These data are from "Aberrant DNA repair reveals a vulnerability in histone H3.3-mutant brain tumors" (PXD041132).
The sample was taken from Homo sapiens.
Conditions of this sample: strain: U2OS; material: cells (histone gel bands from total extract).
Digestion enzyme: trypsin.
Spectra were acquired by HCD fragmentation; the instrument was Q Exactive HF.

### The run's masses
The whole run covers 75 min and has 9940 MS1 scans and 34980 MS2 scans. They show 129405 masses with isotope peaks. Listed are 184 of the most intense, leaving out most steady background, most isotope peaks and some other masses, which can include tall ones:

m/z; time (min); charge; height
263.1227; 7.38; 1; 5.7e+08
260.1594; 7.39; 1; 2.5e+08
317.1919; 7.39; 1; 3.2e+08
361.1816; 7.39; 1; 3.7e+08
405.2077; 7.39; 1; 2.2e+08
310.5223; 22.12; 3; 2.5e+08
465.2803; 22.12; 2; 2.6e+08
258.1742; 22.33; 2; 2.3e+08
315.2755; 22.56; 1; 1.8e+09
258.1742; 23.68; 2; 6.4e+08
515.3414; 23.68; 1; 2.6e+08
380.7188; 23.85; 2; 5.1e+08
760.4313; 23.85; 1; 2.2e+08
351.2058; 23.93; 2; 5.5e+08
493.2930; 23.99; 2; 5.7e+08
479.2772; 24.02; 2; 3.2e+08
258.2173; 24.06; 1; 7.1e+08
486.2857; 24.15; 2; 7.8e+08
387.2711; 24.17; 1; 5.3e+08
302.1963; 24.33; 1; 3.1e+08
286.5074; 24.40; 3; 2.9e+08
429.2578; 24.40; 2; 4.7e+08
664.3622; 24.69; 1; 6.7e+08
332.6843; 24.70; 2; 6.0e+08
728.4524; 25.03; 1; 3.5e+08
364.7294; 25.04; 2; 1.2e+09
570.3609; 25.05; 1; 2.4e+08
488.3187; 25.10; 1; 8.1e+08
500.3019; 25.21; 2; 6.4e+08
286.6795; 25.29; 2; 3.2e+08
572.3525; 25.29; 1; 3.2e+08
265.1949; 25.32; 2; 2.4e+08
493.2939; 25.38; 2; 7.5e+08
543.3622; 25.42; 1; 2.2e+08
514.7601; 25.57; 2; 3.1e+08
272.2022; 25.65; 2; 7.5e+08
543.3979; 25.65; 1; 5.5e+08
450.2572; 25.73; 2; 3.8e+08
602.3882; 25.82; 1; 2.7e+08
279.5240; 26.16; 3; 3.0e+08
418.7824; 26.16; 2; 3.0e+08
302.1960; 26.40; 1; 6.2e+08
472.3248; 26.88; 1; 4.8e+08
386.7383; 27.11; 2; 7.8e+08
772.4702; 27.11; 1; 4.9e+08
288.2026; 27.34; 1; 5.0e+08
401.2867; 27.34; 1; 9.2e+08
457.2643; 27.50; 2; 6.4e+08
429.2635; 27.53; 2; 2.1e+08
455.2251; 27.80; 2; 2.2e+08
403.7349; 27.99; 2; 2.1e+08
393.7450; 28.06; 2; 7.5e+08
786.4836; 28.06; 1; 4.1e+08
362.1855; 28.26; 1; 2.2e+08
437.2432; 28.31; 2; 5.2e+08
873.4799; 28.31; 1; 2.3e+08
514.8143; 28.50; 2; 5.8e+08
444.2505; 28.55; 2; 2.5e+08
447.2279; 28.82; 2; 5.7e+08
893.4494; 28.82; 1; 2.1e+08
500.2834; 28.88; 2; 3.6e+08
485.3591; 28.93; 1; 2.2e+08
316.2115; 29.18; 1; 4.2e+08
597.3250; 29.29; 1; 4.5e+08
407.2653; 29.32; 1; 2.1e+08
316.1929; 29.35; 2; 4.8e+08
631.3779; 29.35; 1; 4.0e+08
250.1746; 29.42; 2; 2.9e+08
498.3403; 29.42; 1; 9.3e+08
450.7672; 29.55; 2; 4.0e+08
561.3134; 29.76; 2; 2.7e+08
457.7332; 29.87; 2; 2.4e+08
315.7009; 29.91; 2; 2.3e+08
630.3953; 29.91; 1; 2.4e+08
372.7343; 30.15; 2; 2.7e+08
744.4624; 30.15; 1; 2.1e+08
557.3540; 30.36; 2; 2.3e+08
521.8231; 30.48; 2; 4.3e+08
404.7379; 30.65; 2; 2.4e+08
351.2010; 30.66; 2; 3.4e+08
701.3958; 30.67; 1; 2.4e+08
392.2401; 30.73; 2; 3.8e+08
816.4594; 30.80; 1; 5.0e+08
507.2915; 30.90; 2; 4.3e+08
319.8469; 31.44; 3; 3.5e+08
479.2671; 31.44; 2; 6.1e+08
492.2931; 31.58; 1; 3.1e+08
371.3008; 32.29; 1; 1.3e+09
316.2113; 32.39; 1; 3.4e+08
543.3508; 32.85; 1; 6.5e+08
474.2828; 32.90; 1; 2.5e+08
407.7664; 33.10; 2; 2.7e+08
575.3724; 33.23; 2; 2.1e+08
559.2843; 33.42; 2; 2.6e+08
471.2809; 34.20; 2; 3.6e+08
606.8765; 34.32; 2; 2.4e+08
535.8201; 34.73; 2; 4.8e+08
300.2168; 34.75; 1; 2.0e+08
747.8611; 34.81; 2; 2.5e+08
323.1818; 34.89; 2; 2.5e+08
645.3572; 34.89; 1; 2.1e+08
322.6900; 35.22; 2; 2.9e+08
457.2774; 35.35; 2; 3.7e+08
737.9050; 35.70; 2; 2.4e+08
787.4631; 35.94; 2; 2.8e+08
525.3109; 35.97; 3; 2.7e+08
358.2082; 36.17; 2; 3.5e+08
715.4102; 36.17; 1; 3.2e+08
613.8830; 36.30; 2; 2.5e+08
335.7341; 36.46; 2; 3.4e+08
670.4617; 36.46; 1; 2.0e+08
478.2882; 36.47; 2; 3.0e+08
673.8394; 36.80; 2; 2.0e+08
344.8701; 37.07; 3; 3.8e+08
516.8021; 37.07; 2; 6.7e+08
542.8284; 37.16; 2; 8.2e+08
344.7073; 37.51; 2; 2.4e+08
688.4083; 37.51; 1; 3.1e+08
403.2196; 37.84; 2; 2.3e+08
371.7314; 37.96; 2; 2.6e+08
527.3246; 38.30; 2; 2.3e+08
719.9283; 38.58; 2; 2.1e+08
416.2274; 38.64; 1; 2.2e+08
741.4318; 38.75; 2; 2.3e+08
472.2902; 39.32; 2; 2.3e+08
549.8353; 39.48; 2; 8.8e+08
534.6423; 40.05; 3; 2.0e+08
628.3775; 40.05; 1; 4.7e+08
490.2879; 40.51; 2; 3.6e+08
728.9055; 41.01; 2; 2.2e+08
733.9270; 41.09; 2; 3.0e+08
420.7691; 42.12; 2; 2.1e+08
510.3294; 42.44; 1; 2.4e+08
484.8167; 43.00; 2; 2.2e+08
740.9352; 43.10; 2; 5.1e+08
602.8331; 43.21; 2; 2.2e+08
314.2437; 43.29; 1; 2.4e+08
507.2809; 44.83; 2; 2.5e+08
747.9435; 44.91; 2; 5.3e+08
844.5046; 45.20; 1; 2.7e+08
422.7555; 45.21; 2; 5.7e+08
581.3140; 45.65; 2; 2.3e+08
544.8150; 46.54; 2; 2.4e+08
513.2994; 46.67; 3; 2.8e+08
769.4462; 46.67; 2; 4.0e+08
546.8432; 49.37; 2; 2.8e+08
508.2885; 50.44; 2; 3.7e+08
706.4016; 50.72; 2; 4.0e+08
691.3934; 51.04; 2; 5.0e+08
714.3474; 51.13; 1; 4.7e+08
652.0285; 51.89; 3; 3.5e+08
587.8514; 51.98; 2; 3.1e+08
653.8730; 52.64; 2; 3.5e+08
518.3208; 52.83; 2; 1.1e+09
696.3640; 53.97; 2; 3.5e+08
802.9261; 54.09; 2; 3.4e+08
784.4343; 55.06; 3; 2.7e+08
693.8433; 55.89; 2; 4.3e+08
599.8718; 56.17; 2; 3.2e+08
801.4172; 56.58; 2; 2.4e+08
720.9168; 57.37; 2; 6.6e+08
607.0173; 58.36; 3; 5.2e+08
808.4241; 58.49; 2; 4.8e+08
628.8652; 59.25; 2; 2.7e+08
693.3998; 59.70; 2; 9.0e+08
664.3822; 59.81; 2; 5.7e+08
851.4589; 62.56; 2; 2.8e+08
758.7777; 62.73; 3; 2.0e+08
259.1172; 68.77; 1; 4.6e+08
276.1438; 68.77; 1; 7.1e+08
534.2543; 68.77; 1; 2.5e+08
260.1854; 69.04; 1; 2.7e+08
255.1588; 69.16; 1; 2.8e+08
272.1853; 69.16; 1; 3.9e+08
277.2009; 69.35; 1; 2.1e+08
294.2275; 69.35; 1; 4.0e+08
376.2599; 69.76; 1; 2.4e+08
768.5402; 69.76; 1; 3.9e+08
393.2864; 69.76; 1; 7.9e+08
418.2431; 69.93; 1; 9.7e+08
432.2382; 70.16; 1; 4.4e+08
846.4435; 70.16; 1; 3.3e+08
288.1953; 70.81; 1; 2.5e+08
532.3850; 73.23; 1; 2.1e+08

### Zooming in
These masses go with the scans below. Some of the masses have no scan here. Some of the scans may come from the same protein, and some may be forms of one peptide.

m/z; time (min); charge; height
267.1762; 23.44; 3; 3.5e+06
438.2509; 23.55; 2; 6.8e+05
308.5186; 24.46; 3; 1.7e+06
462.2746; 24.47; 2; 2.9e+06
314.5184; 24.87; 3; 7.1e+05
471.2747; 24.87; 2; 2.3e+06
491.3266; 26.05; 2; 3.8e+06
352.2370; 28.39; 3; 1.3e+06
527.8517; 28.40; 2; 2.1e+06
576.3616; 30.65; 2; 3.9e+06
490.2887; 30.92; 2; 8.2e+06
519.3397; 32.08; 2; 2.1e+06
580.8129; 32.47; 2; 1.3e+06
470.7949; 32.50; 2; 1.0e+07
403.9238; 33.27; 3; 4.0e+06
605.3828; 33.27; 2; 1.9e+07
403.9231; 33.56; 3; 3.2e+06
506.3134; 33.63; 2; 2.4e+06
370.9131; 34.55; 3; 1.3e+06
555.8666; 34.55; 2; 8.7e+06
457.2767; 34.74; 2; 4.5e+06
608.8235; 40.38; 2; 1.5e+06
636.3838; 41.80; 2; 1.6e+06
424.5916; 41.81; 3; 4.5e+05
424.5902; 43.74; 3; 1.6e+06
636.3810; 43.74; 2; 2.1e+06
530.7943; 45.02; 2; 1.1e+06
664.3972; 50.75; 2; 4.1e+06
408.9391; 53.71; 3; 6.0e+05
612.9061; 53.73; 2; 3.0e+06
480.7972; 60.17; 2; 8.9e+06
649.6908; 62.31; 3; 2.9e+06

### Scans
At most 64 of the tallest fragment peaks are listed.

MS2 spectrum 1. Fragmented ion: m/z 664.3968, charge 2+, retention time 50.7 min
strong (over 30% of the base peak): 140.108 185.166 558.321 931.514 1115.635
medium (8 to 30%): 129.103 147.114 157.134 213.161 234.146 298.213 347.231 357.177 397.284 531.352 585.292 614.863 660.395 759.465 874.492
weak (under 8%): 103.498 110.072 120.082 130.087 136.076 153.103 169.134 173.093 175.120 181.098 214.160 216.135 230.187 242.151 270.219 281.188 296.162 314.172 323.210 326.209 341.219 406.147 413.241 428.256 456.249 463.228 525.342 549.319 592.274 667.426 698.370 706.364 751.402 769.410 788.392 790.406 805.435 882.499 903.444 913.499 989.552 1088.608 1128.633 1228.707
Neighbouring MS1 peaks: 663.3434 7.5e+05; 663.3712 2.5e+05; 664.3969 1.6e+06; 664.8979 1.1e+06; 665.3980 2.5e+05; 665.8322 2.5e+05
Hits:
1) VLK[+56.0262]GDVEK[+56.0262]LSK: 0.90
Peaks accounted for: y1 = 147.114, y2 = 234.146, y3 = 347.231, y4 = 531.352, y5 = 660.395, y6 = 759.465, y7 = 874.492, y8 = 931.514, y9 = 1115.635, y9++ = 558.321, y10++ = 614.863, b2 = 213.161, b3 = 397.284, y1-H2O = 129.103, y1-NH3 = 130.087, y2-H2O = 216.135, y8-H2O = 913.499, y9-H2O++ = 549.319, a2 = 185.166, internal K[+56.0262]G = 242.151, internal LK[+56.0262]-CO = 270.219, internal EK[+56.0262]-H2O = 296.162, internal LK[+56.0262] = 298.213, internal EK[+56.0262] = 314.172, internal K[+56.0262]GD = 357.177, internal VEK[+56.0262] = 413.241, internal K[+56.0262]GDV = 456.249

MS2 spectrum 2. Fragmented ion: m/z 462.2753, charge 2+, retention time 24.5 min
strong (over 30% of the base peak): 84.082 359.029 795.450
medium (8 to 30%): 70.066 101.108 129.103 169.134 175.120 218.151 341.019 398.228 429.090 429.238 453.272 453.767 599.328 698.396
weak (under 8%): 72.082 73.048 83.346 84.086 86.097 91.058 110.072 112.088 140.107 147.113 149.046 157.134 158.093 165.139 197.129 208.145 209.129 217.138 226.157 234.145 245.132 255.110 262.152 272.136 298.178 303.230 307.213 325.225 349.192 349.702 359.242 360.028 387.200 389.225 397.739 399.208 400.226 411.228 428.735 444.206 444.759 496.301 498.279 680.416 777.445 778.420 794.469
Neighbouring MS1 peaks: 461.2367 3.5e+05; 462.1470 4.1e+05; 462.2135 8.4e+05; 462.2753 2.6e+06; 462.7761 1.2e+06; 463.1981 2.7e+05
Hits:
1) KPVTVHSR: 0.99
Peaks accounted for: y1 = 175.120, y2 = 262.152, y3 = 399.208, y4 = 498.279, y5 = 599.328, y6 = 698.396, y6++ = 349.702, y7 = 795.450, y7++ = 398.228, b2 = 226.157, b3 = 325.225, y1-NH3 = 158.093, y7-H2O = 777.445, y7-NH3 = 778.420, y7-H2O++ = 389.225, b2-H2O = 208.145, b2-NH3 = 209.129, b3-H2O = 307.213, a1 = 101.108, parent-H2O++ = 453.272, parent-NH3++ = 453.767, internal PV-CO = 169.134, internal PV = 197.129, internal PVT = 298.178, imm(P) = 70.066, imm(V) = 72.082, imm(K-NH3) = 84.082, imm(H) = 110.072, imm(R-NH3) = 112.088

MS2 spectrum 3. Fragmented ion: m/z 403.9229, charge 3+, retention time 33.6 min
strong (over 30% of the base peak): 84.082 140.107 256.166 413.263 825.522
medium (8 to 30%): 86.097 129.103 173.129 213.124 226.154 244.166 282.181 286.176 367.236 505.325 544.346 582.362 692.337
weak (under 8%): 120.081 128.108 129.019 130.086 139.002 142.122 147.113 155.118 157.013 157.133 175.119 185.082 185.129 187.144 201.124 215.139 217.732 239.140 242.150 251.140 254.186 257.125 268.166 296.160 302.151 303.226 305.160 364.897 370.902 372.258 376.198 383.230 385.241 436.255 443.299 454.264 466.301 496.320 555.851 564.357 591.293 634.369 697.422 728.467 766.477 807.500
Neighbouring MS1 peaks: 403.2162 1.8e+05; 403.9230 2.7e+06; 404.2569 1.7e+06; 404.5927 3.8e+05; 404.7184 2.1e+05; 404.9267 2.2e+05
Hits:
1) VTK[+56.0262]PK[+56.0262]TAKPK: 0.90
Peaks accounted for: y1 = 147.113, y2 = 244.166, y3 = 372.258, y4 = 443.299, y5 = 544.346, y6 = 728.467, y7 = 825.522, y7++ = 413.263, y8++ = 505.325, y9++ = 555.851, y9+++ = 370.902, b2 = 201.124, b3 = 385.241, y1-H2O = 129.103, y1-NH3 = 130.086, y2-H2O = 226.154, y8-H2O++ = 496.320, b3-H2O = 367.236, a2 = 173.129, internal TK[+56.0262]P = 383.230, internal PK[+56.0262]TA = 454.264, internal K[+56.0262]PK[+56.0262] = 466.301, internal PK[+56.0262]TAK = 582.362, imm(K-NH3) = 84.082

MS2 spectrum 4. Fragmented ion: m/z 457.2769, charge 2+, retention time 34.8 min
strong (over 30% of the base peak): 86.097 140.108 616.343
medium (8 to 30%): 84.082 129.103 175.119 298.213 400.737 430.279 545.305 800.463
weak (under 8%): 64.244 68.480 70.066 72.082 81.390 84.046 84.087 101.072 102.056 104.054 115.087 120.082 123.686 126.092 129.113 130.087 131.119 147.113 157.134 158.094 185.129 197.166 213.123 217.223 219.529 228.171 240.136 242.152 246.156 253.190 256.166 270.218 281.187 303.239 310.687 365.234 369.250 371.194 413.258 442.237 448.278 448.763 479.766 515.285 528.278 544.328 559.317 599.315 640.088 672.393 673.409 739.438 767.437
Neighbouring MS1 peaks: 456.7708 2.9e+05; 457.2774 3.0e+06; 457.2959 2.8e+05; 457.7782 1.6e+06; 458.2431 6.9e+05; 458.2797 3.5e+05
Hits:
1) LK[+56.0262]ADK[+56.0262]AR: 0.90
Peaks accounted for: y1 = 175.119, y2 = 246.156, y3 = 430.279, y4 = 545.305, y5 = 616.343, y6 = 800.463, y6++ = 400.737, b2 = 298.213, b3 = 369.250, b6 = 739.438, y1-NH3 = 158.094, y4-NH3 = 528.278, y5-NH3 = 599.315, b2-NH3 = 281.187, a2 = 270.218, parent-NH3++ = 448.763, internal K[+56.0262]A-CO = 228.171, internal K[+56.0262]A = 256.166, internal K[+56.0262]AD = 371.194, imm(L/I) = 86.097, imm(R) = 129.113

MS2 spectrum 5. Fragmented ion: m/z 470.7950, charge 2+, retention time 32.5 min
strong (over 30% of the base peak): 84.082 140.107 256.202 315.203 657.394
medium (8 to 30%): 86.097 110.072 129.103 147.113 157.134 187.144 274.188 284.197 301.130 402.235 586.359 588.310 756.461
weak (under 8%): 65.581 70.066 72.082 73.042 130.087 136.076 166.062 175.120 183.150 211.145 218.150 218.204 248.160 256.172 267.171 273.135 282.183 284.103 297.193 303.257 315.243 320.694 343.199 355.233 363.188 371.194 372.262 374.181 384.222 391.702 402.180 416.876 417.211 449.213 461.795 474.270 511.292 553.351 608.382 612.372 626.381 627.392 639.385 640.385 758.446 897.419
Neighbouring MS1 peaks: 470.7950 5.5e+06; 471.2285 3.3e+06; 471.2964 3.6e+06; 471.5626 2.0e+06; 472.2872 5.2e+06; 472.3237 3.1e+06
Hits:
1) K[+56.0262]VAK[+56.0262]SPAK: 0.90
Peaks accounted for: y1 = 147.113, y2 = 218.150, y3 = 315.203, y4 = 402.235, y5 = 586.359, y6 = 657.394, y7 = 756.461, b2 = 284.197, b3 = 355.233, y1-H2O = 129.103, y1-NH3 = 130.087, y3-H2O = 297.193, y4-H2O = 384.222, y6-H2O = 639.385, b2-NH3 = 267.171, b5-H2O = 608.382, a1 = 157.134, a2 = 256.202, parent-H2O++ = 461.795, internal AK[+56.0262]S = 343.199, imm(P) = 70.066, imm(V) = 72.082, imm(K-NH3) = 84.082

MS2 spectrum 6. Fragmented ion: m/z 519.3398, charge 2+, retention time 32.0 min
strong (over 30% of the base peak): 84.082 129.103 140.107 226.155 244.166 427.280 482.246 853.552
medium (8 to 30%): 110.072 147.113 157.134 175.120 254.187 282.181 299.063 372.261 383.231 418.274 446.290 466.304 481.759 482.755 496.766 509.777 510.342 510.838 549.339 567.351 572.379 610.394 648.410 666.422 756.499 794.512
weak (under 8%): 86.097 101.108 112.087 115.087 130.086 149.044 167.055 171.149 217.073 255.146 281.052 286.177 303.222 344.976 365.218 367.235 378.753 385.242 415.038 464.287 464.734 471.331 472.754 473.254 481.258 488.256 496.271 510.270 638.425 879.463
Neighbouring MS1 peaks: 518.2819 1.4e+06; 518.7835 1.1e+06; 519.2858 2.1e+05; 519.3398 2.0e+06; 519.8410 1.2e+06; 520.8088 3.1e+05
Hits:
1) [+56.0262]-KPK[+56.0262]TVKPK: 0.45
2) K[+56.0262]PK[+56.0262]TVKPK: 0.40
Peaks accounted for (top candidate): y1 = 147.113, y2 = 244.166, y3 = 372.261, y4 = 471.331, y5 = 572.379, y6 = 756.499, y6++ = 378.753, y7 = 853.552, y7++ = 427.280, b2 = 282.181, b3 = 466.304, b4 = 567.351, b5 = 666.422, b6 = 794.512, b7++ = 446.290, y1-H2O = 129.103, y1-NH3 = 130.086, y2-H2O = 226.155, y7-H2O++ = 418.274, b4-H2O = 549.339, b5-H2O = 648.410, a1 = 157.134, a2 = 254.187, a5 = 638.425, internal K[+56.0262]T = 286.177, internal PK[+56.0262]T-H2O = 365.218, internal K[+56.0262]TV-H2O = 367.235, internal PK[+56.0262]T = 383.231, internal K[+56.0262]TV = 385.242, internal PK[+56.0262]TVK = 610.394, imm(K-NH3) = 84.082, imm(K) = 101.108

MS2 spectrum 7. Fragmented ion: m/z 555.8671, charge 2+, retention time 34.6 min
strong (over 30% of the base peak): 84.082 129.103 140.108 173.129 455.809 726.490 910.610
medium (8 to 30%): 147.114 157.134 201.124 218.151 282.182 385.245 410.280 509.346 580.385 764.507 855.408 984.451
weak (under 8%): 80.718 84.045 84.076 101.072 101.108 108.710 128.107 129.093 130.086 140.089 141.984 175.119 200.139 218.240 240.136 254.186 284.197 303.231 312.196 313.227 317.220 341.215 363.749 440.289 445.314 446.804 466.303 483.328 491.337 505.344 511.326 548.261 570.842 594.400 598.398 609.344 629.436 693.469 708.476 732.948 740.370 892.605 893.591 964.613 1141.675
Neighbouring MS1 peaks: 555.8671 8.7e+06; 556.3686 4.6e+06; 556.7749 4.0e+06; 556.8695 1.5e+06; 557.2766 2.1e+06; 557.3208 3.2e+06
Hits:
1) TVK[+56.0262]PK[+56.0262]KVAK: 0.90
Peaks accounted for: y1 = 147.114, y2 = 218.151, y3 = 317.220, y4 = 445.314, y5 = 629.436, y6 = 726.490, y6++ = 363.749, y7 = 910.610, y7++ = 455.809, y8++ = 505.344, b2 = 201.124, b3 = 385.245, b7 = 893.591, y1-H2O = 129.103, y1-NH3 = 130.086, y2-H2O = 200.139, a2 = 173.129, internal K[+56.0262]P-CO = 254.186, internal K[+56.0262]P = 282.182, internal VK[+56.0262] = 284.197, internal K[+56.0262]K = 313.227, internal PK[+56.0262]K = 410.280, internal K[+56.0262]PK[+56.0262] = 466.303, internal K[+56.0262]KVA = 483.328, internal PK[+56.0262]KV = 509.346, internal PK[+56.0262]KVA = 580.385, internal K[+56.0262]PK[+56.0262]K = 594.400, imm(K-NH3) = 84.082, imm(K) = 101.108

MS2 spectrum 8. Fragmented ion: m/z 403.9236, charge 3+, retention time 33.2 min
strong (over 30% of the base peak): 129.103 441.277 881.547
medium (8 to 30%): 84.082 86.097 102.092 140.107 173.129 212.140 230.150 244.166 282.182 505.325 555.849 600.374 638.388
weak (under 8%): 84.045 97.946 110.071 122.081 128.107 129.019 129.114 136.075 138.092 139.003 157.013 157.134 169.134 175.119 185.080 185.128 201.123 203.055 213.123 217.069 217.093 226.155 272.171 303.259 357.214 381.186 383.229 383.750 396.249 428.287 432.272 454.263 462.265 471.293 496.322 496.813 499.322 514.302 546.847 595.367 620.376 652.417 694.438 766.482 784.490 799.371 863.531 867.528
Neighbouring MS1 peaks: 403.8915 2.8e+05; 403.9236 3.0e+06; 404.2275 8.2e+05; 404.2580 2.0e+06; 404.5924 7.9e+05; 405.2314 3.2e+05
Same precursor as scan 3 and at about the same time. A modification may sit on another residue here, which would move the fragments between the two sites. Shared peaks include scan 3's b2, y2, y8++ and y9++.
Hits:
1) VTKPK[+56.0262]TAK[+56.0262]PK: 0.90
Peaks accounted for: y2 = 244.166, y3 = 428.287, y4 = 499.322, y5 = 600.374, y6 = 784.490, y7 = 881.547, y7++ = 441.277, y8++ = 505.325, y9++ = 555.849, b2 = 201.123, y1-H2O = 129.103, y2-H2O = 226.155, y6-H2O = 766.482, y7-H2O = 863.531, y7-H2O++ = 432.272, y8-H2O++ = 496.322, y8-NH3++ = 496.813, y9-H2O++ = 546.847, b7-NH3++ = 383.229, a2 = 173.129, internal TK-H2O = 212.140, internal TK = 230.150, internal PK[+56.0262] = 282.182, internal K[+56.0262]TA = 357.214, internal PK[+56.0262]TA = 454.263, internal PK[+56.0262]TAK[+56.0262] = 638.388, imm(K-NH3) = 84.082

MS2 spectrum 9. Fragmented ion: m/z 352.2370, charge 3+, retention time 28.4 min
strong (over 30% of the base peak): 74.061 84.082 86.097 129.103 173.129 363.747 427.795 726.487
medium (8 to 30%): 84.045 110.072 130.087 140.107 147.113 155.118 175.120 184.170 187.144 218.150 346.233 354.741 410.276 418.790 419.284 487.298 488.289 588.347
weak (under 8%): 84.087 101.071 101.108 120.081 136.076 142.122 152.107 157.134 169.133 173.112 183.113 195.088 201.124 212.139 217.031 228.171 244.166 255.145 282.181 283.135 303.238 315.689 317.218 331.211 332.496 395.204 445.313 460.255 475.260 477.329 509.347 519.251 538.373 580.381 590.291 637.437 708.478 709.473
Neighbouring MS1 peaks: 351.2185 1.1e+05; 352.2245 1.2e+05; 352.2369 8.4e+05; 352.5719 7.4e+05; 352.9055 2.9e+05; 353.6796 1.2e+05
Relative to scan 7, this peptide measures about 56.03 Da lighter. The peaks in common include that scan's b2, y1, y2, y3, y4, y6 and y6++. Moved by the same mass, divided by the ion's charge: scan 7's y7++ to 427.795, y8++ to 477.329.
Hits:
1) TVKPK[+56.0262]KVAK: 0.85
Peaks accounted for: y1 = 147.113, y1++ = 74.061, y2 = 218.150, y3 = 317.218, y4 = 445.313, y6 = 726.487, y6++ = 363.747, y7++ = 427.795, y8++ = 477.329, b2 = 201.124, b7++ = 419.284, y1-H2O = 129.103, y1-NH3 = 130.087, b2-H2O = 183.113, b7-H2O++ = 410.276, a2 = 173.129, parent-H2O+++ = 346.233, internal VKPK[+56.0262] = 509.347, internal KPK[+56.0262]K = 538.373, internal PK[+56.0262]KVA = 580.381, imm(K-NH3) = 84.082, imm(K) = 101.108

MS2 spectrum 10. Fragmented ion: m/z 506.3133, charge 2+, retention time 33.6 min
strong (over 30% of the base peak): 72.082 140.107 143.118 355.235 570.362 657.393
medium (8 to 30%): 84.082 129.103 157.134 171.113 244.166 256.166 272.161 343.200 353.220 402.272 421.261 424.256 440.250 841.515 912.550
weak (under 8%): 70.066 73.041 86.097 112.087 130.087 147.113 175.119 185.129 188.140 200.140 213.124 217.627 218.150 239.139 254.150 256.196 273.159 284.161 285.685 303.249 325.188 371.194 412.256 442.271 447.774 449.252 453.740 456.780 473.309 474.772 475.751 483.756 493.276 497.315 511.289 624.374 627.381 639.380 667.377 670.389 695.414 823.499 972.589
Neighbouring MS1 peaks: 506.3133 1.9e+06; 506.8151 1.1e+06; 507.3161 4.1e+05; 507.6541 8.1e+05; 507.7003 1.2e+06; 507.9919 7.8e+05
Hits:
1) VAK[+56.0262]SPAK[+56.0262]AK: 0.90
Peaks accounted for: y1 = 147.113, y2 = 218.150, y3 = 402.272, y4 = 473.309, y5 = 570.362, y5++ = 285.685, y6 = 657.393, y7 = 841.515, y7++ = 421.261, y8 = 912.550, y8++ = 456.780, b2 = 171.113, b3 = 355.235, b4 = 442.271, y1-H2O = 129.103, y1-NH3 = 130.087, y2-H2O = 200.140, y6-H2O = 639.380, y7-H2O = 823.499, y7-H2O++ = 412.256, y8-H2O++ = 447.774, b4-H2O = 424.256, b4-NH3++ = 213.124, a2 = 143.118, internal K[+56.0262]S-CO = 244.166, internal K[+56.0262]S-H2O = 254.150, internal AK[+56.0262] = 256.166, internal K[+56.0262]S = 272.161, internal AK[+56.0262]S-H2O = 325.188, internal AK[+56.0262]S = 343.200, internal PAK[+56.0262] = 353.220, internal AK[+56.0262]SP = 440.250, imm(P) = 70.066, imm(V) = 72.082, imm(K-NH3) = 84.082

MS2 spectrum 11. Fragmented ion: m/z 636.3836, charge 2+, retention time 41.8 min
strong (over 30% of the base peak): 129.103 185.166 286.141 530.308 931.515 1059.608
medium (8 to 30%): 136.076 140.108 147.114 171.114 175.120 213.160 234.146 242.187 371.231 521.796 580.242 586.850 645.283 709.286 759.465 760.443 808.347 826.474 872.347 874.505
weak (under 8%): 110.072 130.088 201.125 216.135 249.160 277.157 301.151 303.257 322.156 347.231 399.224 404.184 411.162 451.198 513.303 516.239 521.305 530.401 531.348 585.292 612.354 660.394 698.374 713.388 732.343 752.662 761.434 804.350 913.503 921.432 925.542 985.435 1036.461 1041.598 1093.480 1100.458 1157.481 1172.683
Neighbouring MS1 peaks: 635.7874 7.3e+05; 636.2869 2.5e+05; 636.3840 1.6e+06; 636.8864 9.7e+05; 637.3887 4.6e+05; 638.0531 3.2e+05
Relative to scan 1, the neutral mass is about 56.03 Da lighter. The peaks in common include that scan's b2, y1, y2, y3, y4, y5, y6 and y8. Shifted by that mass, divided by the ion's charge: that scan's y9 to 1059.608, y9++ to 530.308, y10++ to 586.850.
Hits:
1) VLKGDVEK[+56.0262]LSK: 0.90
Peaks accounted for: y1 = 147.114, y2 = 234.146, y3 = 347.231, y4 = 531.348, y5 = 660.394, y6 = 759.465, y8 = 931.515, y9 = 1059.608, y9++ = 530.308, y10 = 1172.683, y10++ = 586.850, b2 = 213.160, b5 = 513.303, b8 = 925.542, y1-H2O = 129.103, y1-NH3 = 130.088, y2-H2O = 216.135, y6-H2O++ = 371.231, y8-H2O = 913.503, y9-H2O = 1041.598, y9-H2O++ = 521.305, y9-NH3++ = 521.796, a2 = 185.166, internal LS = 201.125, internal LK = 242.187, internal KGD = 301.151

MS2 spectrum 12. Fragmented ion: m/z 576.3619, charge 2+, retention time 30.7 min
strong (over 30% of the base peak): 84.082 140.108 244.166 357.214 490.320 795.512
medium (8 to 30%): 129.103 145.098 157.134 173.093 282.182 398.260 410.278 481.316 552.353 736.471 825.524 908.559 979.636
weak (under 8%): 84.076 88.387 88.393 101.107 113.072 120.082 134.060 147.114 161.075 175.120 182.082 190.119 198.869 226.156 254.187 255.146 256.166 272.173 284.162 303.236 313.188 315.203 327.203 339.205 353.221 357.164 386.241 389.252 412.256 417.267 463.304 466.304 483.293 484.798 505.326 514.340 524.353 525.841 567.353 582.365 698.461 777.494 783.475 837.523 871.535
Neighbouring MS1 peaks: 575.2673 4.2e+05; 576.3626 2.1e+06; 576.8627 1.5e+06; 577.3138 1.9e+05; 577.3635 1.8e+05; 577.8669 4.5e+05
Hits:
1) TAK[+56.0262]PK[+56.0262]KAAPK: 0.80
2) TAK[+56.0262]PKK[+56.0262]AAPK: 0.10
Peaks accounted for (top candidate): y1 = 147.114, y2 = 244.166, y3 = 315.203, y4 = 386.241, y5 = 514.340, y6 = 698.461, y7 = 795.512, y7++ = 398.260, y8 = 979.636, y8++ = 490.320, y9++ = 525.841, b2 = 173.093, b3 = 357.214, b7 = 837.523, b8 = 908.559, y1-H2O = 129.103, y2-H2O = 226.156, b3-H2O = 339.205, a2 = 145.098, parent-H2O++ = 567.353, internal K[+56.0262]P-CO = 254.187, internal AK[+56.0262] = 256.166, internal K[+56.0262]P = 282.182, internal AK[+56.0262]P = 353.221, internal PK[+56.0262]K = 410.278, internal K[+56.0262]PK[+56.0262] = 466.304, internal PK[+56.0262]KA = 481.316, internal PK[+56.0262]KAA = 552.353, imm(K-NH3) = 84.082, imm(K) = 101.107

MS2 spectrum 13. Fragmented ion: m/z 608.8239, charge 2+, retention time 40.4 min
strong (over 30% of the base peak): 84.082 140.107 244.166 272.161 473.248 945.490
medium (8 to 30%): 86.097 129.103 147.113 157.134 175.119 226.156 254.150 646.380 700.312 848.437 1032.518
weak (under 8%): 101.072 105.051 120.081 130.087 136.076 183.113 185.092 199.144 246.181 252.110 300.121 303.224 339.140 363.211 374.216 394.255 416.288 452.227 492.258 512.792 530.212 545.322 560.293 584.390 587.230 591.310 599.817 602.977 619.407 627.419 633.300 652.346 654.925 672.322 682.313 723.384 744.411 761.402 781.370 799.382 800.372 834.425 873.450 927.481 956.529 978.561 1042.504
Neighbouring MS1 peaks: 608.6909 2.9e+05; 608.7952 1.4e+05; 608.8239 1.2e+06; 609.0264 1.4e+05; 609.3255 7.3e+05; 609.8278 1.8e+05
Hits:
1) K[+56.0262]SPSDTEGLVK: 0.90
Peaks accounted for: y1 = 147.113, y2 = 246.181, y4 = 416.288, y6 = 646.380, y7 = 761.402, y8 = 848.437, y9 = 945.490, y9++ = 473.248, y10 = 1032.518, b2 = 272.161, b6 = 672.322, y1-H2O = 129.103, y1-NH3 = 130.087, y9-H2O = 927.481, b2-H2O = 254.150, a1 = 157.134, a2 = 244.166, parent-H2O++ = 599.817, internal SP = 185.092, internal PSD = 300.121, internal PSDTE = 530.212, internal PSDTEG = 587.230, imm(K-NH3) = 84.082, imm(L/I) = 86.097

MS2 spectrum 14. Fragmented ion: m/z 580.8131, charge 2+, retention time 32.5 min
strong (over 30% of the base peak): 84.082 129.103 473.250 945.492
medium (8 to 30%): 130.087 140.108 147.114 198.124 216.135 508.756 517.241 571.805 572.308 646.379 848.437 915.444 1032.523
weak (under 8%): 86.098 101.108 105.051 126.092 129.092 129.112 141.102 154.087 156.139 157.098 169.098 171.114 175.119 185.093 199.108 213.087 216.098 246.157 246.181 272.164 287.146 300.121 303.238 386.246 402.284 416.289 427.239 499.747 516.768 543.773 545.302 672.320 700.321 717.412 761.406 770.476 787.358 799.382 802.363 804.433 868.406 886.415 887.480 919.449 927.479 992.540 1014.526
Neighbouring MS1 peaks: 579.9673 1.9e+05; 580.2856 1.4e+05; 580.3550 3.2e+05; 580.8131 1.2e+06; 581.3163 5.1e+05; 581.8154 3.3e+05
Against scan 13, the neutral mass is about 56.02 Da lighter. Shared peaks include scan 13's y2, y4, y6, y7, y8, y9, y9++ and y10. Moved by the same mass: scan 13's b2 to 216.135.
Hits:
1) KSPSDTEGLVK: 0.99
Peaks accounted for: y1 = 147.114, y2 = 246.181, y4 = 416.289, y6 = 646.379, y7 = 761.406, y8 = 848.437, y9 = 945.492, y9++ = 473.250, y10 = 1032.523, y10++ = 516.768, b2 = 216.135, b8 = 802.363, b9 = 915.444, y1-H2O = 129.103, y1-NH3 = 130.087, y9-H2O = 927.479, b2-H2O = 198.124, b2-NH3 = 199.108, a1 = 101.108, parent-H2O++ = 571.805, internal SP-CO = 157.098, internal GL = 171.114, internal SP = 185.093, internal PSD = 300.121, imm(K-NH3) = 84.082, imm(L/I) = 86.098, parent-H2O++ iso1 = 572.308

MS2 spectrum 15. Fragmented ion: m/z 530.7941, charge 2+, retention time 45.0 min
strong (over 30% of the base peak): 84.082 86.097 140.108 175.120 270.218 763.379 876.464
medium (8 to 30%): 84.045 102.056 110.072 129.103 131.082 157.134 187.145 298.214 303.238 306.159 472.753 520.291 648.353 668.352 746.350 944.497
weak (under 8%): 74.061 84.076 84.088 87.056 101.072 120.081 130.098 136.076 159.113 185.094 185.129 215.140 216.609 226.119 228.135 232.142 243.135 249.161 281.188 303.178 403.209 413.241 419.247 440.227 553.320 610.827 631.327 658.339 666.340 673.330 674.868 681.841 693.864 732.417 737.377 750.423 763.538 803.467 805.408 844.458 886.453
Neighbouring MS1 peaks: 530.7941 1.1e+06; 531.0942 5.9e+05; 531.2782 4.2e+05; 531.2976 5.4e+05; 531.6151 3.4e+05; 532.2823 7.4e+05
Hits:
1) K[+56.0262]LDQTIMR: 0.80
2) [+56.0262]-KLDQTIMR: 0.05
Peaks accounted for (top candidate): y1 = 175.120, y2 = 306.159, y3 = 419.247, y4 = 520.291, y5 = 648.353, y6 = 763.379, y7 = 876.464, b2 = 298.214, b3 = 413.241, y5-NH3 = 631.327, y6-NH3 = 746.350, b2-NH3 = 281.188, a1 = 157.134, a2 = 270.218, internal TI-CO = 187.145, internal TI = 215.140, imm(T) = 74.061, imm(Q-NH3) = 84.045, imm(L/I) = 86.097, imm(Q) = 101.072

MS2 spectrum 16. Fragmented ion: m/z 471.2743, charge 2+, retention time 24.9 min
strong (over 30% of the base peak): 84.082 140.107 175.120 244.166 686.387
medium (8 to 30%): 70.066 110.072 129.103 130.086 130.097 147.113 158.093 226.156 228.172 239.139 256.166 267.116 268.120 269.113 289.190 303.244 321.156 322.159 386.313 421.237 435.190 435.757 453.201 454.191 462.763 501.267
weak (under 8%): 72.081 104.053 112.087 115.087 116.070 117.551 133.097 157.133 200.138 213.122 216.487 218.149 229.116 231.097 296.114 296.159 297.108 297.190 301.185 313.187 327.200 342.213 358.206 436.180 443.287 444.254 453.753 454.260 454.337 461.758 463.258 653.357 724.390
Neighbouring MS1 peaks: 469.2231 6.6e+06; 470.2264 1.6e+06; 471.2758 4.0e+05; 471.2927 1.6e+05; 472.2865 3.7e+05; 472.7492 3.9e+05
Hits:
1) AK[+56.0262]GKPDAAK: 0.90
Peaks accounted for: y1 = 147.113, y2 = 218.149, y3 = 289.190, y5 = 501.267, y7 = 686.387, y8++ = 435.757, b2 = 256.166, b3 = 313.187, b6 = 653.357, b7 = 724.390, y1-H2O = 129.103, y1-NH3 = 130.086, y2-H2O = 200.138, b2-NH3 = 239.139, b3-NH3 = 296.159, a2 = 228.172, parent-NH3++ = 462.763, imm(P) = 70.066, imm(K-NH3) = 84.082

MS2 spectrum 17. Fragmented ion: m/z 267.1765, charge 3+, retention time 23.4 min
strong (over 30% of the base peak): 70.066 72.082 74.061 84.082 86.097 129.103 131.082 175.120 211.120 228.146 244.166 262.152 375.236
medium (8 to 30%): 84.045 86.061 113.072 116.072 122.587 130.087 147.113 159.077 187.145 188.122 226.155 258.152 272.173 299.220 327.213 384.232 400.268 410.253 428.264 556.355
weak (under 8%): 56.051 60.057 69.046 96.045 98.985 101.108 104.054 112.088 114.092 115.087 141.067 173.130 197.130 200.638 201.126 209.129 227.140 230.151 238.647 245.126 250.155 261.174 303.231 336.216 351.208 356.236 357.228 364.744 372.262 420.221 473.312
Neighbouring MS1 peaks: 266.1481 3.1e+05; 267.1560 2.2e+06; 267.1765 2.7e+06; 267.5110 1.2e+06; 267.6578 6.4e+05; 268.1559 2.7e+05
Hits:
1) ARVTKPK: 0.99
Peaks accounted for: y1 = 147.113, y1++ = 74.061, y2 = 244.166, y2++ = 122.587, y3 = 372.262, y4 = 473.312, y6++ = 364.744, b2 = 228.146, b3 = 327.213, b4 = 428.264, b5 = 556.355, y1-H2O = 129.103, y1-NH3 = 130.087, y2-H2O = 226.155, y2-NH3 = 227.140, b2-NH3 = 211.120, b4-H2O = 410.253, a3 = 299.220, a4 = 400.268, parent-H2O+++ = 261.174, internal RVT = 357.228, imm(P) = 70.066, imm(V) = 72.082, imm(K-NH3) = 84.082, imm(K) = 101.108, imm(R-NH3) = 112.088

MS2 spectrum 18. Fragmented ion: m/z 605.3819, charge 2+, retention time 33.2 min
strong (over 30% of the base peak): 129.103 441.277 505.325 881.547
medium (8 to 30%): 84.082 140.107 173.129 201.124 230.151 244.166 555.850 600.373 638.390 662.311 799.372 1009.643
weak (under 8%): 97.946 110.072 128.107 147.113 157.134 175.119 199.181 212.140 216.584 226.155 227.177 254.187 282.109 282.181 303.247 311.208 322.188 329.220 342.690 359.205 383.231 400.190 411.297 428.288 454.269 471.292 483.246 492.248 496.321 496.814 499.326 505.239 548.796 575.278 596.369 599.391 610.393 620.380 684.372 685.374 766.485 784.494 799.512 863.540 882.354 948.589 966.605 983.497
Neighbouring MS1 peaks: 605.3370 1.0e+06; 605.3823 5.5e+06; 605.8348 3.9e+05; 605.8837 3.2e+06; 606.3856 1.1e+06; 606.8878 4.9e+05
Same neutral mass as scan 8, at another charge and at about the same time. Shared peaks include that scan's y3, y4, y5, y6, y7, y7++, y8++ and y9++.
Hits:
1) VTKPK[+56.0262]TAK[+56.0262]PK: 0.90
Peaks accounted for: y1 = 147.113, y2 = 244.166, y3 = 428.288, y4 = 499.326, y5 = 600.373, y6 = 784.494, y7 = 881.547, y7++ = 441.277, y8 = 1009.643, y8++ = 505.325, y9++ = 555.850, b2 = 201.124, b3 = 329.220, b5 = 610.393, b8 = 966.605, y1-H2O = 129.103, y2-H2O = 226.155, y6-H2O = 766.485, y7-H2O = 863.540, y8-H2O++ = 496.321, y8-NH3++ = 496.814, b3-H2O = 311.208, b7-NH3++ = 383.231, b8-H2O = 948.589, a2 = 173.129, internal TK-H2O = 212.140, internal TK = 230.151, internal PK[+56.0262]-CO = 254.187, internal PK[+56.0262] = 282.181, internal PK[+56.0262]TA = 454.269, internal PK[+56.0262]TAK[+56.0262] = 638.390, imm(K-NH3) = 84.082

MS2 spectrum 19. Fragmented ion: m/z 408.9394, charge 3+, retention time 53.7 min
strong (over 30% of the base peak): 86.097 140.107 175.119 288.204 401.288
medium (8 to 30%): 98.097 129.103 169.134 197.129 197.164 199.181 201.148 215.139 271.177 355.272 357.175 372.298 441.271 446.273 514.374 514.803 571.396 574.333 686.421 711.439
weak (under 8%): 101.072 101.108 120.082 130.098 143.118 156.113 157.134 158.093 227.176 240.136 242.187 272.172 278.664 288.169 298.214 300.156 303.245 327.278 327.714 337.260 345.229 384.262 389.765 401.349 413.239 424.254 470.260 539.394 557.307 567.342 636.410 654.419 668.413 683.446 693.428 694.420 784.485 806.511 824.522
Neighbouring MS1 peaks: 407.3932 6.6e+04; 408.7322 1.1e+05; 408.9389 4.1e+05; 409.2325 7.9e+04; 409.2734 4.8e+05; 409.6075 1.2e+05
Hits:
1) KLIK[+56.0262]DGLIIR: 0.90
Peaks accounted for: y1 = 175.119, y2 = 288.204, y3 = 401.288, y3++ = 201.148, y4 = 514.374, y5 = 571.396, y6 = 686.421, b2 = 242.187, b3 = 355.272, b4 = 539.394, b5 = 654.419, b5++ = 327.714, b6 = 711.439, b7 = 824.522, y1-NH3 = 158.093, y2-NH3 = 271.177, y3-NH3 = 384.262, y6-H2O = 668.413, b3-H2O = 337.260, b3-H2O++ = 169.134, b5-H2O = 636.410, b6-H2O = 693.428, b6-NH3 = 694.420, b7-H2O = 806.511, a1 = 101.108, a3 = 327.278, a6 = 683.446, internal LI-CO = 199.181, internal LI = 227.176, internal IK[+56.0262] = 298.214, internal K[+56.0262]D = 300.156, internal K[+56.0262]DG = 357.175, internal IK[+56.0262]D = 413.239, internal IK[+56.0262]DG = 470.260, imm(L/I) = 86.097

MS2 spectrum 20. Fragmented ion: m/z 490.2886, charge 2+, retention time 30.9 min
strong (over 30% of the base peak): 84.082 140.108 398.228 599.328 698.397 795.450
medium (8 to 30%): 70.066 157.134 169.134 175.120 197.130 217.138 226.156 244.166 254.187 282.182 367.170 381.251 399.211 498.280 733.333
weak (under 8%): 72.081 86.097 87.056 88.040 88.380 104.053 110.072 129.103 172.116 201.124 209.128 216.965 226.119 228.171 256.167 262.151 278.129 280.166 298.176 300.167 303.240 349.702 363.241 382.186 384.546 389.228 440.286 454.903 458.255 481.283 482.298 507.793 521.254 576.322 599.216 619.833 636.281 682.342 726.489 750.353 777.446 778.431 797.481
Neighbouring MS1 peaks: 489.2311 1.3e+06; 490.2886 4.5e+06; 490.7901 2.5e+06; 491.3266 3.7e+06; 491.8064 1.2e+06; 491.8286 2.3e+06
Against scan 2, the neutral mass is about 56.03 Da heavier. Shared peaks include scan 2's y2, y3, y4, y5, y6, y6++, y7 and y7++. Shifted by that mass: scan 2's b2 to 282.182, b3 to 381.251.
Hits:
1) K[+56.0262]PVTVHSR: 0.65
2) [+56.0262]-KPVTVHSR: 0.20
Peaks accounted for (top candidate): y1 = 175.120, y2 = 262.151, y3 = 399.211, y4 = 498.280, y5 = 599.328, y5++ = 300.167, y6 = 698.397, y6++ = 349.702, y7 = 795.450, y7++ = 398.228, b2 = 282.182, b3 = 381.251, b4 = 482.298, y3-NH3 = 382.186, y7-H2O = 777.446, b3-H2O = 363.241, a1 = 157.134, a2 = 254.187, parent-H2O++ = 481.283, internal PV-CO = 169.134, internal PV = 197.130, internal VT = 201.124, internal PVT-H2O = 280.166, internal PVT = 298.176, imm(P) = 70.066, imm(V) = 72.081, imm(H) = 110.072

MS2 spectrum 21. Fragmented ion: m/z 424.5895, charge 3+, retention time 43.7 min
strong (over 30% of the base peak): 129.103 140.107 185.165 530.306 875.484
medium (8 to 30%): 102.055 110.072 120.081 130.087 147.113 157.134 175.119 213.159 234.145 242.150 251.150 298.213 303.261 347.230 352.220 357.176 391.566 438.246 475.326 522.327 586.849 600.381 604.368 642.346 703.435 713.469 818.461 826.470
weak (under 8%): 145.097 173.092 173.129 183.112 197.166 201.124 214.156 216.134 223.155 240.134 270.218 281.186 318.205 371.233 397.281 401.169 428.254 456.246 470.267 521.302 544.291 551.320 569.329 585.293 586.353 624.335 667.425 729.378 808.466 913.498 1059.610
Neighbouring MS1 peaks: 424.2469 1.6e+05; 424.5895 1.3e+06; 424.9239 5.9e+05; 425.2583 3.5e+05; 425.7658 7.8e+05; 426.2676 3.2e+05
The same neutral mass as scan 11, at another charge, but 2 min later. A modification may sit on another residue here, which would move the fragments between the two sites. Shared peaks include scan 11's b2, y1, y2, y3, y9, y9++ and y10++.
Hits:
1) VLK[+56.0262]GDVEKLSK: 0.90
Peaks accounted for: y1 = 147.113, y2 = 234.145, y3 = 347.230, y4 = 475.326, y5 = 604.368, y6 = 703.435, y6++ = 352.220, y7 = 818.461, y8 = 875.484, y8++ = 438.246, y9 = 1059.610, y9++ = 530.306, y10++ = 586.849, y10+++ = 391.566, b2 = 213.159, b3 = 397.281, b5 = 569.329, y1-H2O = 129.103, y1-NH3 = 130.087, y2-H2O = 216.134, y5-H2O = 586.353, y9-H2O++ = 521.302, b5-H2O = 551.320, a2 = 185.165, internal LS-CO = 173.129, internal LS-H2O = 183.112, internal LS = 201.124, internal K[+56.0262]G-CO = 214.156, internal K[+56.0262]G = 242.150, internal LK[+56.0262]-CO = 270.218, internal LK[+56.0262] = 298.213, internal K[+56.0262]GD = 357.176, internal GDVE = 401.169, internal K[+56.0262]GDV = 456.246, imm(E) = 102.055

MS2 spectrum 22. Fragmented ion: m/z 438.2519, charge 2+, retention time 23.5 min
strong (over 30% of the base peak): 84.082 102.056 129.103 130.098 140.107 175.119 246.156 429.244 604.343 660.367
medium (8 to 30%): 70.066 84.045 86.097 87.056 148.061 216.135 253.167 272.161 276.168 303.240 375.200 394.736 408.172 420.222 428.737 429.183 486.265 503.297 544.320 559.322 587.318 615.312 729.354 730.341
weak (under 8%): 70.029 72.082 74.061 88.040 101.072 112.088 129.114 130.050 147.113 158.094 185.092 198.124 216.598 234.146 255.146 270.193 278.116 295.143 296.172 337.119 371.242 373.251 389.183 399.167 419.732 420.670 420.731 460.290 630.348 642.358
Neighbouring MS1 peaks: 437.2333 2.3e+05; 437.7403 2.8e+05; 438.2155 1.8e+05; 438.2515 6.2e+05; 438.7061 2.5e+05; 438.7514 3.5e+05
Hits:
1) SKTK[+56.0262]EAR: 0.90
Peaks accounted for: y1 = 175.119, y2 = 246.156, y3 = 375.200, y4 = 559.322, y5 = 660.367, y6++ = 394.736, b2 = 216.135, b5 = 630.348, y1-NH3 = 158.094, y5-H2O = 642.358, b2-H2O = 198.124, parent-H2O++ = 429.244, imm(T) = 74.061, imm(E-H2O) = 84.045, imm(K-NH3) = 84.082, imm(E) = 102.056, imm(R-NH3) = 112.088, imm(R) = 129.114

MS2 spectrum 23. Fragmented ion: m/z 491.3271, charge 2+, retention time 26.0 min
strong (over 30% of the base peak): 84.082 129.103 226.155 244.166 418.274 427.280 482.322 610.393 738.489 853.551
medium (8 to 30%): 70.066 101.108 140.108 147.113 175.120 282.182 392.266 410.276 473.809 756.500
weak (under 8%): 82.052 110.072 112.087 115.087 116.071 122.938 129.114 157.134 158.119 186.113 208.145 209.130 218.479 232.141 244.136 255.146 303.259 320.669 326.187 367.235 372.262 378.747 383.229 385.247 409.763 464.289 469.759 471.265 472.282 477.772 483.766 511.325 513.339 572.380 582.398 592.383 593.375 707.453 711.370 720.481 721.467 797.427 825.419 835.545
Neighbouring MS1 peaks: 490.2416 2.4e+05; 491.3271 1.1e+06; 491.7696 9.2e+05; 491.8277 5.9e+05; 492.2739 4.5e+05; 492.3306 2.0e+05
Hits:
1) KPK[+56.0262]TVKPK: 0.90
Peaks accounted for: y1 = 147.113, y2 = 244.166, y3 = 372.262, y5 = 572.380, y6 = 756.500, y7 = 853.551, y7++ = 427.280, b2 = 226.155, b3 = 410.276, b4 = 511.325, b5 = 610.393, b6 = 738.489, b7 = 835.545, b7++ = 418.274, y1-H2O = 129.103, b2-H2O = 208.145, b2-NH3 = 209.130, b3-H2O = 392.266, b5-H2O = 592.383, b6-H2O = 720.481, b6-NH3 = 721.467, b7-NH3++ = 409.763, a1 = 101.108, a5 = 582.398, parent-H2O++ = 482.322, internal PK[+56.0262] = 282.182, internal K[+56.0262]TV-H2O = 367.235, internal PK[+56.0262]T = 383.229, internal K[+56.0262]TV = 385.247, internal K[+56.0262]TVK = 513.339, imm(P) = 70.066, imm(K-NH3) = 84.082

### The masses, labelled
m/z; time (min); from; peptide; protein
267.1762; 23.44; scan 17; ARVTKPK; H1-1
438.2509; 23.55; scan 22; SKTK[+56.0262]EAR; RPL19
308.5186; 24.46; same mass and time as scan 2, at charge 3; KPVTVHSR; RPL19
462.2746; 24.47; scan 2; KPVTVHSR; RPL19
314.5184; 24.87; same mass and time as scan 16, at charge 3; AK[+56.0262]GKPDAAK; HMGB1
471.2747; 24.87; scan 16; AK[+56.0262]GKPDAAK; HMGB1
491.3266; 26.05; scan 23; KPK[+56.0262]TVKPK; H1-1
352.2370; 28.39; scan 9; TVKPK[+56.0262]KVAK; H1-1
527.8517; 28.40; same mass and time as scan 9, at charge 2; TVKPK[+56.0262]KVAK; H1-1
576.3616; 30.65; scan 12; TAK[+56.0262]PK[+56.0262]KAAPK (site uncertain); H1-1
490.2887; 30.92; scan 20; K[+56.0262]PVTVHSR (site uncertain); RPL19
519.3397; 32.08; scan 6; [+56.0262]-KPK[+56.0262]TVKPK (site uncertain); H1-1
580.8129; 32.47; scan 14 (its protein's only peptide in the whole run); KSPSDTEGLVK; MPZL1 (rests on one peptide)
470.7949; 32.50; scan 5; K[+56.0262]VAK[+56.0262]SPAK; H1-1
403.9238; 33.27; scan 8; VTKPK[+56.0262]TAK[+56.0262]PK; H1-1
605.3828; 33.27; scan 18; VTKPK[+56.0262]TAK[+56.0262]PK; H1-1
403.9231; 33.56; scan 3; VTK[+56.0262]PK[+56.0262]TAKPK; H1-1
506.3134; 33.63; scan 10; VAK[+56.0262]SPAK[+56.0262]AK; H1-1
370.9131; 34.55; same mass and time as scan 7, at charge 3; TVK[+56.0262]PK[+56.0262]KVAK; H1-1
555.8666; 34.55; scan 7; TVK[+56.0262]PK[+56.0262]KVAK; H1-1
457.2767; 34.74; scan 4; LK[+56.0262]ADK[+56.0262]AR; RPL19 (or a close relative)
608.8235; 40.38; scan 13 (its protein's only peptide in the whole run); K[+56.0262]SPSDTEGLVK; MPZL1 (rests on one peptide)
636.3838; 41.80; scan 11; VLKGDVEK[+56.0262]LSK; ACTR2
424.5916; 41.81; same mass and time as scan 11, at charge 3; VLKGDVEK[+56.0262]LSK; ACTR2
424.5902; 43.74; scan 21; VLK[+56.0262]GDVEKLSK; ACTR2
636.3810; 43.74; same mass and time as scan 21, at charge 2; VLK[+56.0262]GDVEKLSK; ACTR2
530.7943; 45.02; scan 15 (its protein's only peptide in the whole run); K[+56.0262]LDQTIMR (site uncertain); SMARCD1 (or a close relative) (rests on one peptide)
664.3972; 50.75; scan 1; VLK[+56.0262]GDVEK[+56.0262]LSK; ACTR2
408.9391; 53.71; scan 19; KLIK[+56.0262]DGLIIR; RPL19
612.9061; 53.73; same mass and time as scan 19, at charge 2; KLIK[+56.0262]DGLIIR; RPL19
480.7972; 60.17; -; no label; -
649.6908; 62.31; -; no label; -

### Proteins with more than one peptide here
- Scans 2, 4, 19, 20 and 22: 4 peptides of Large ribosomal subunit protein eL19 (RPL19, P84098). These scans cover residues 43-60, 145-151 and 164-170 of its 196 residues. 1 of the peptides could also come from a close relative.
- Scans 3, 5, 6, 7, 8, 9, 10, 12, 17, 18 and 23: 7 peptides of Histone H1.1 (H1-1, Q02539). These scans cover residues 171-188 and 197-213 of its 215 residues.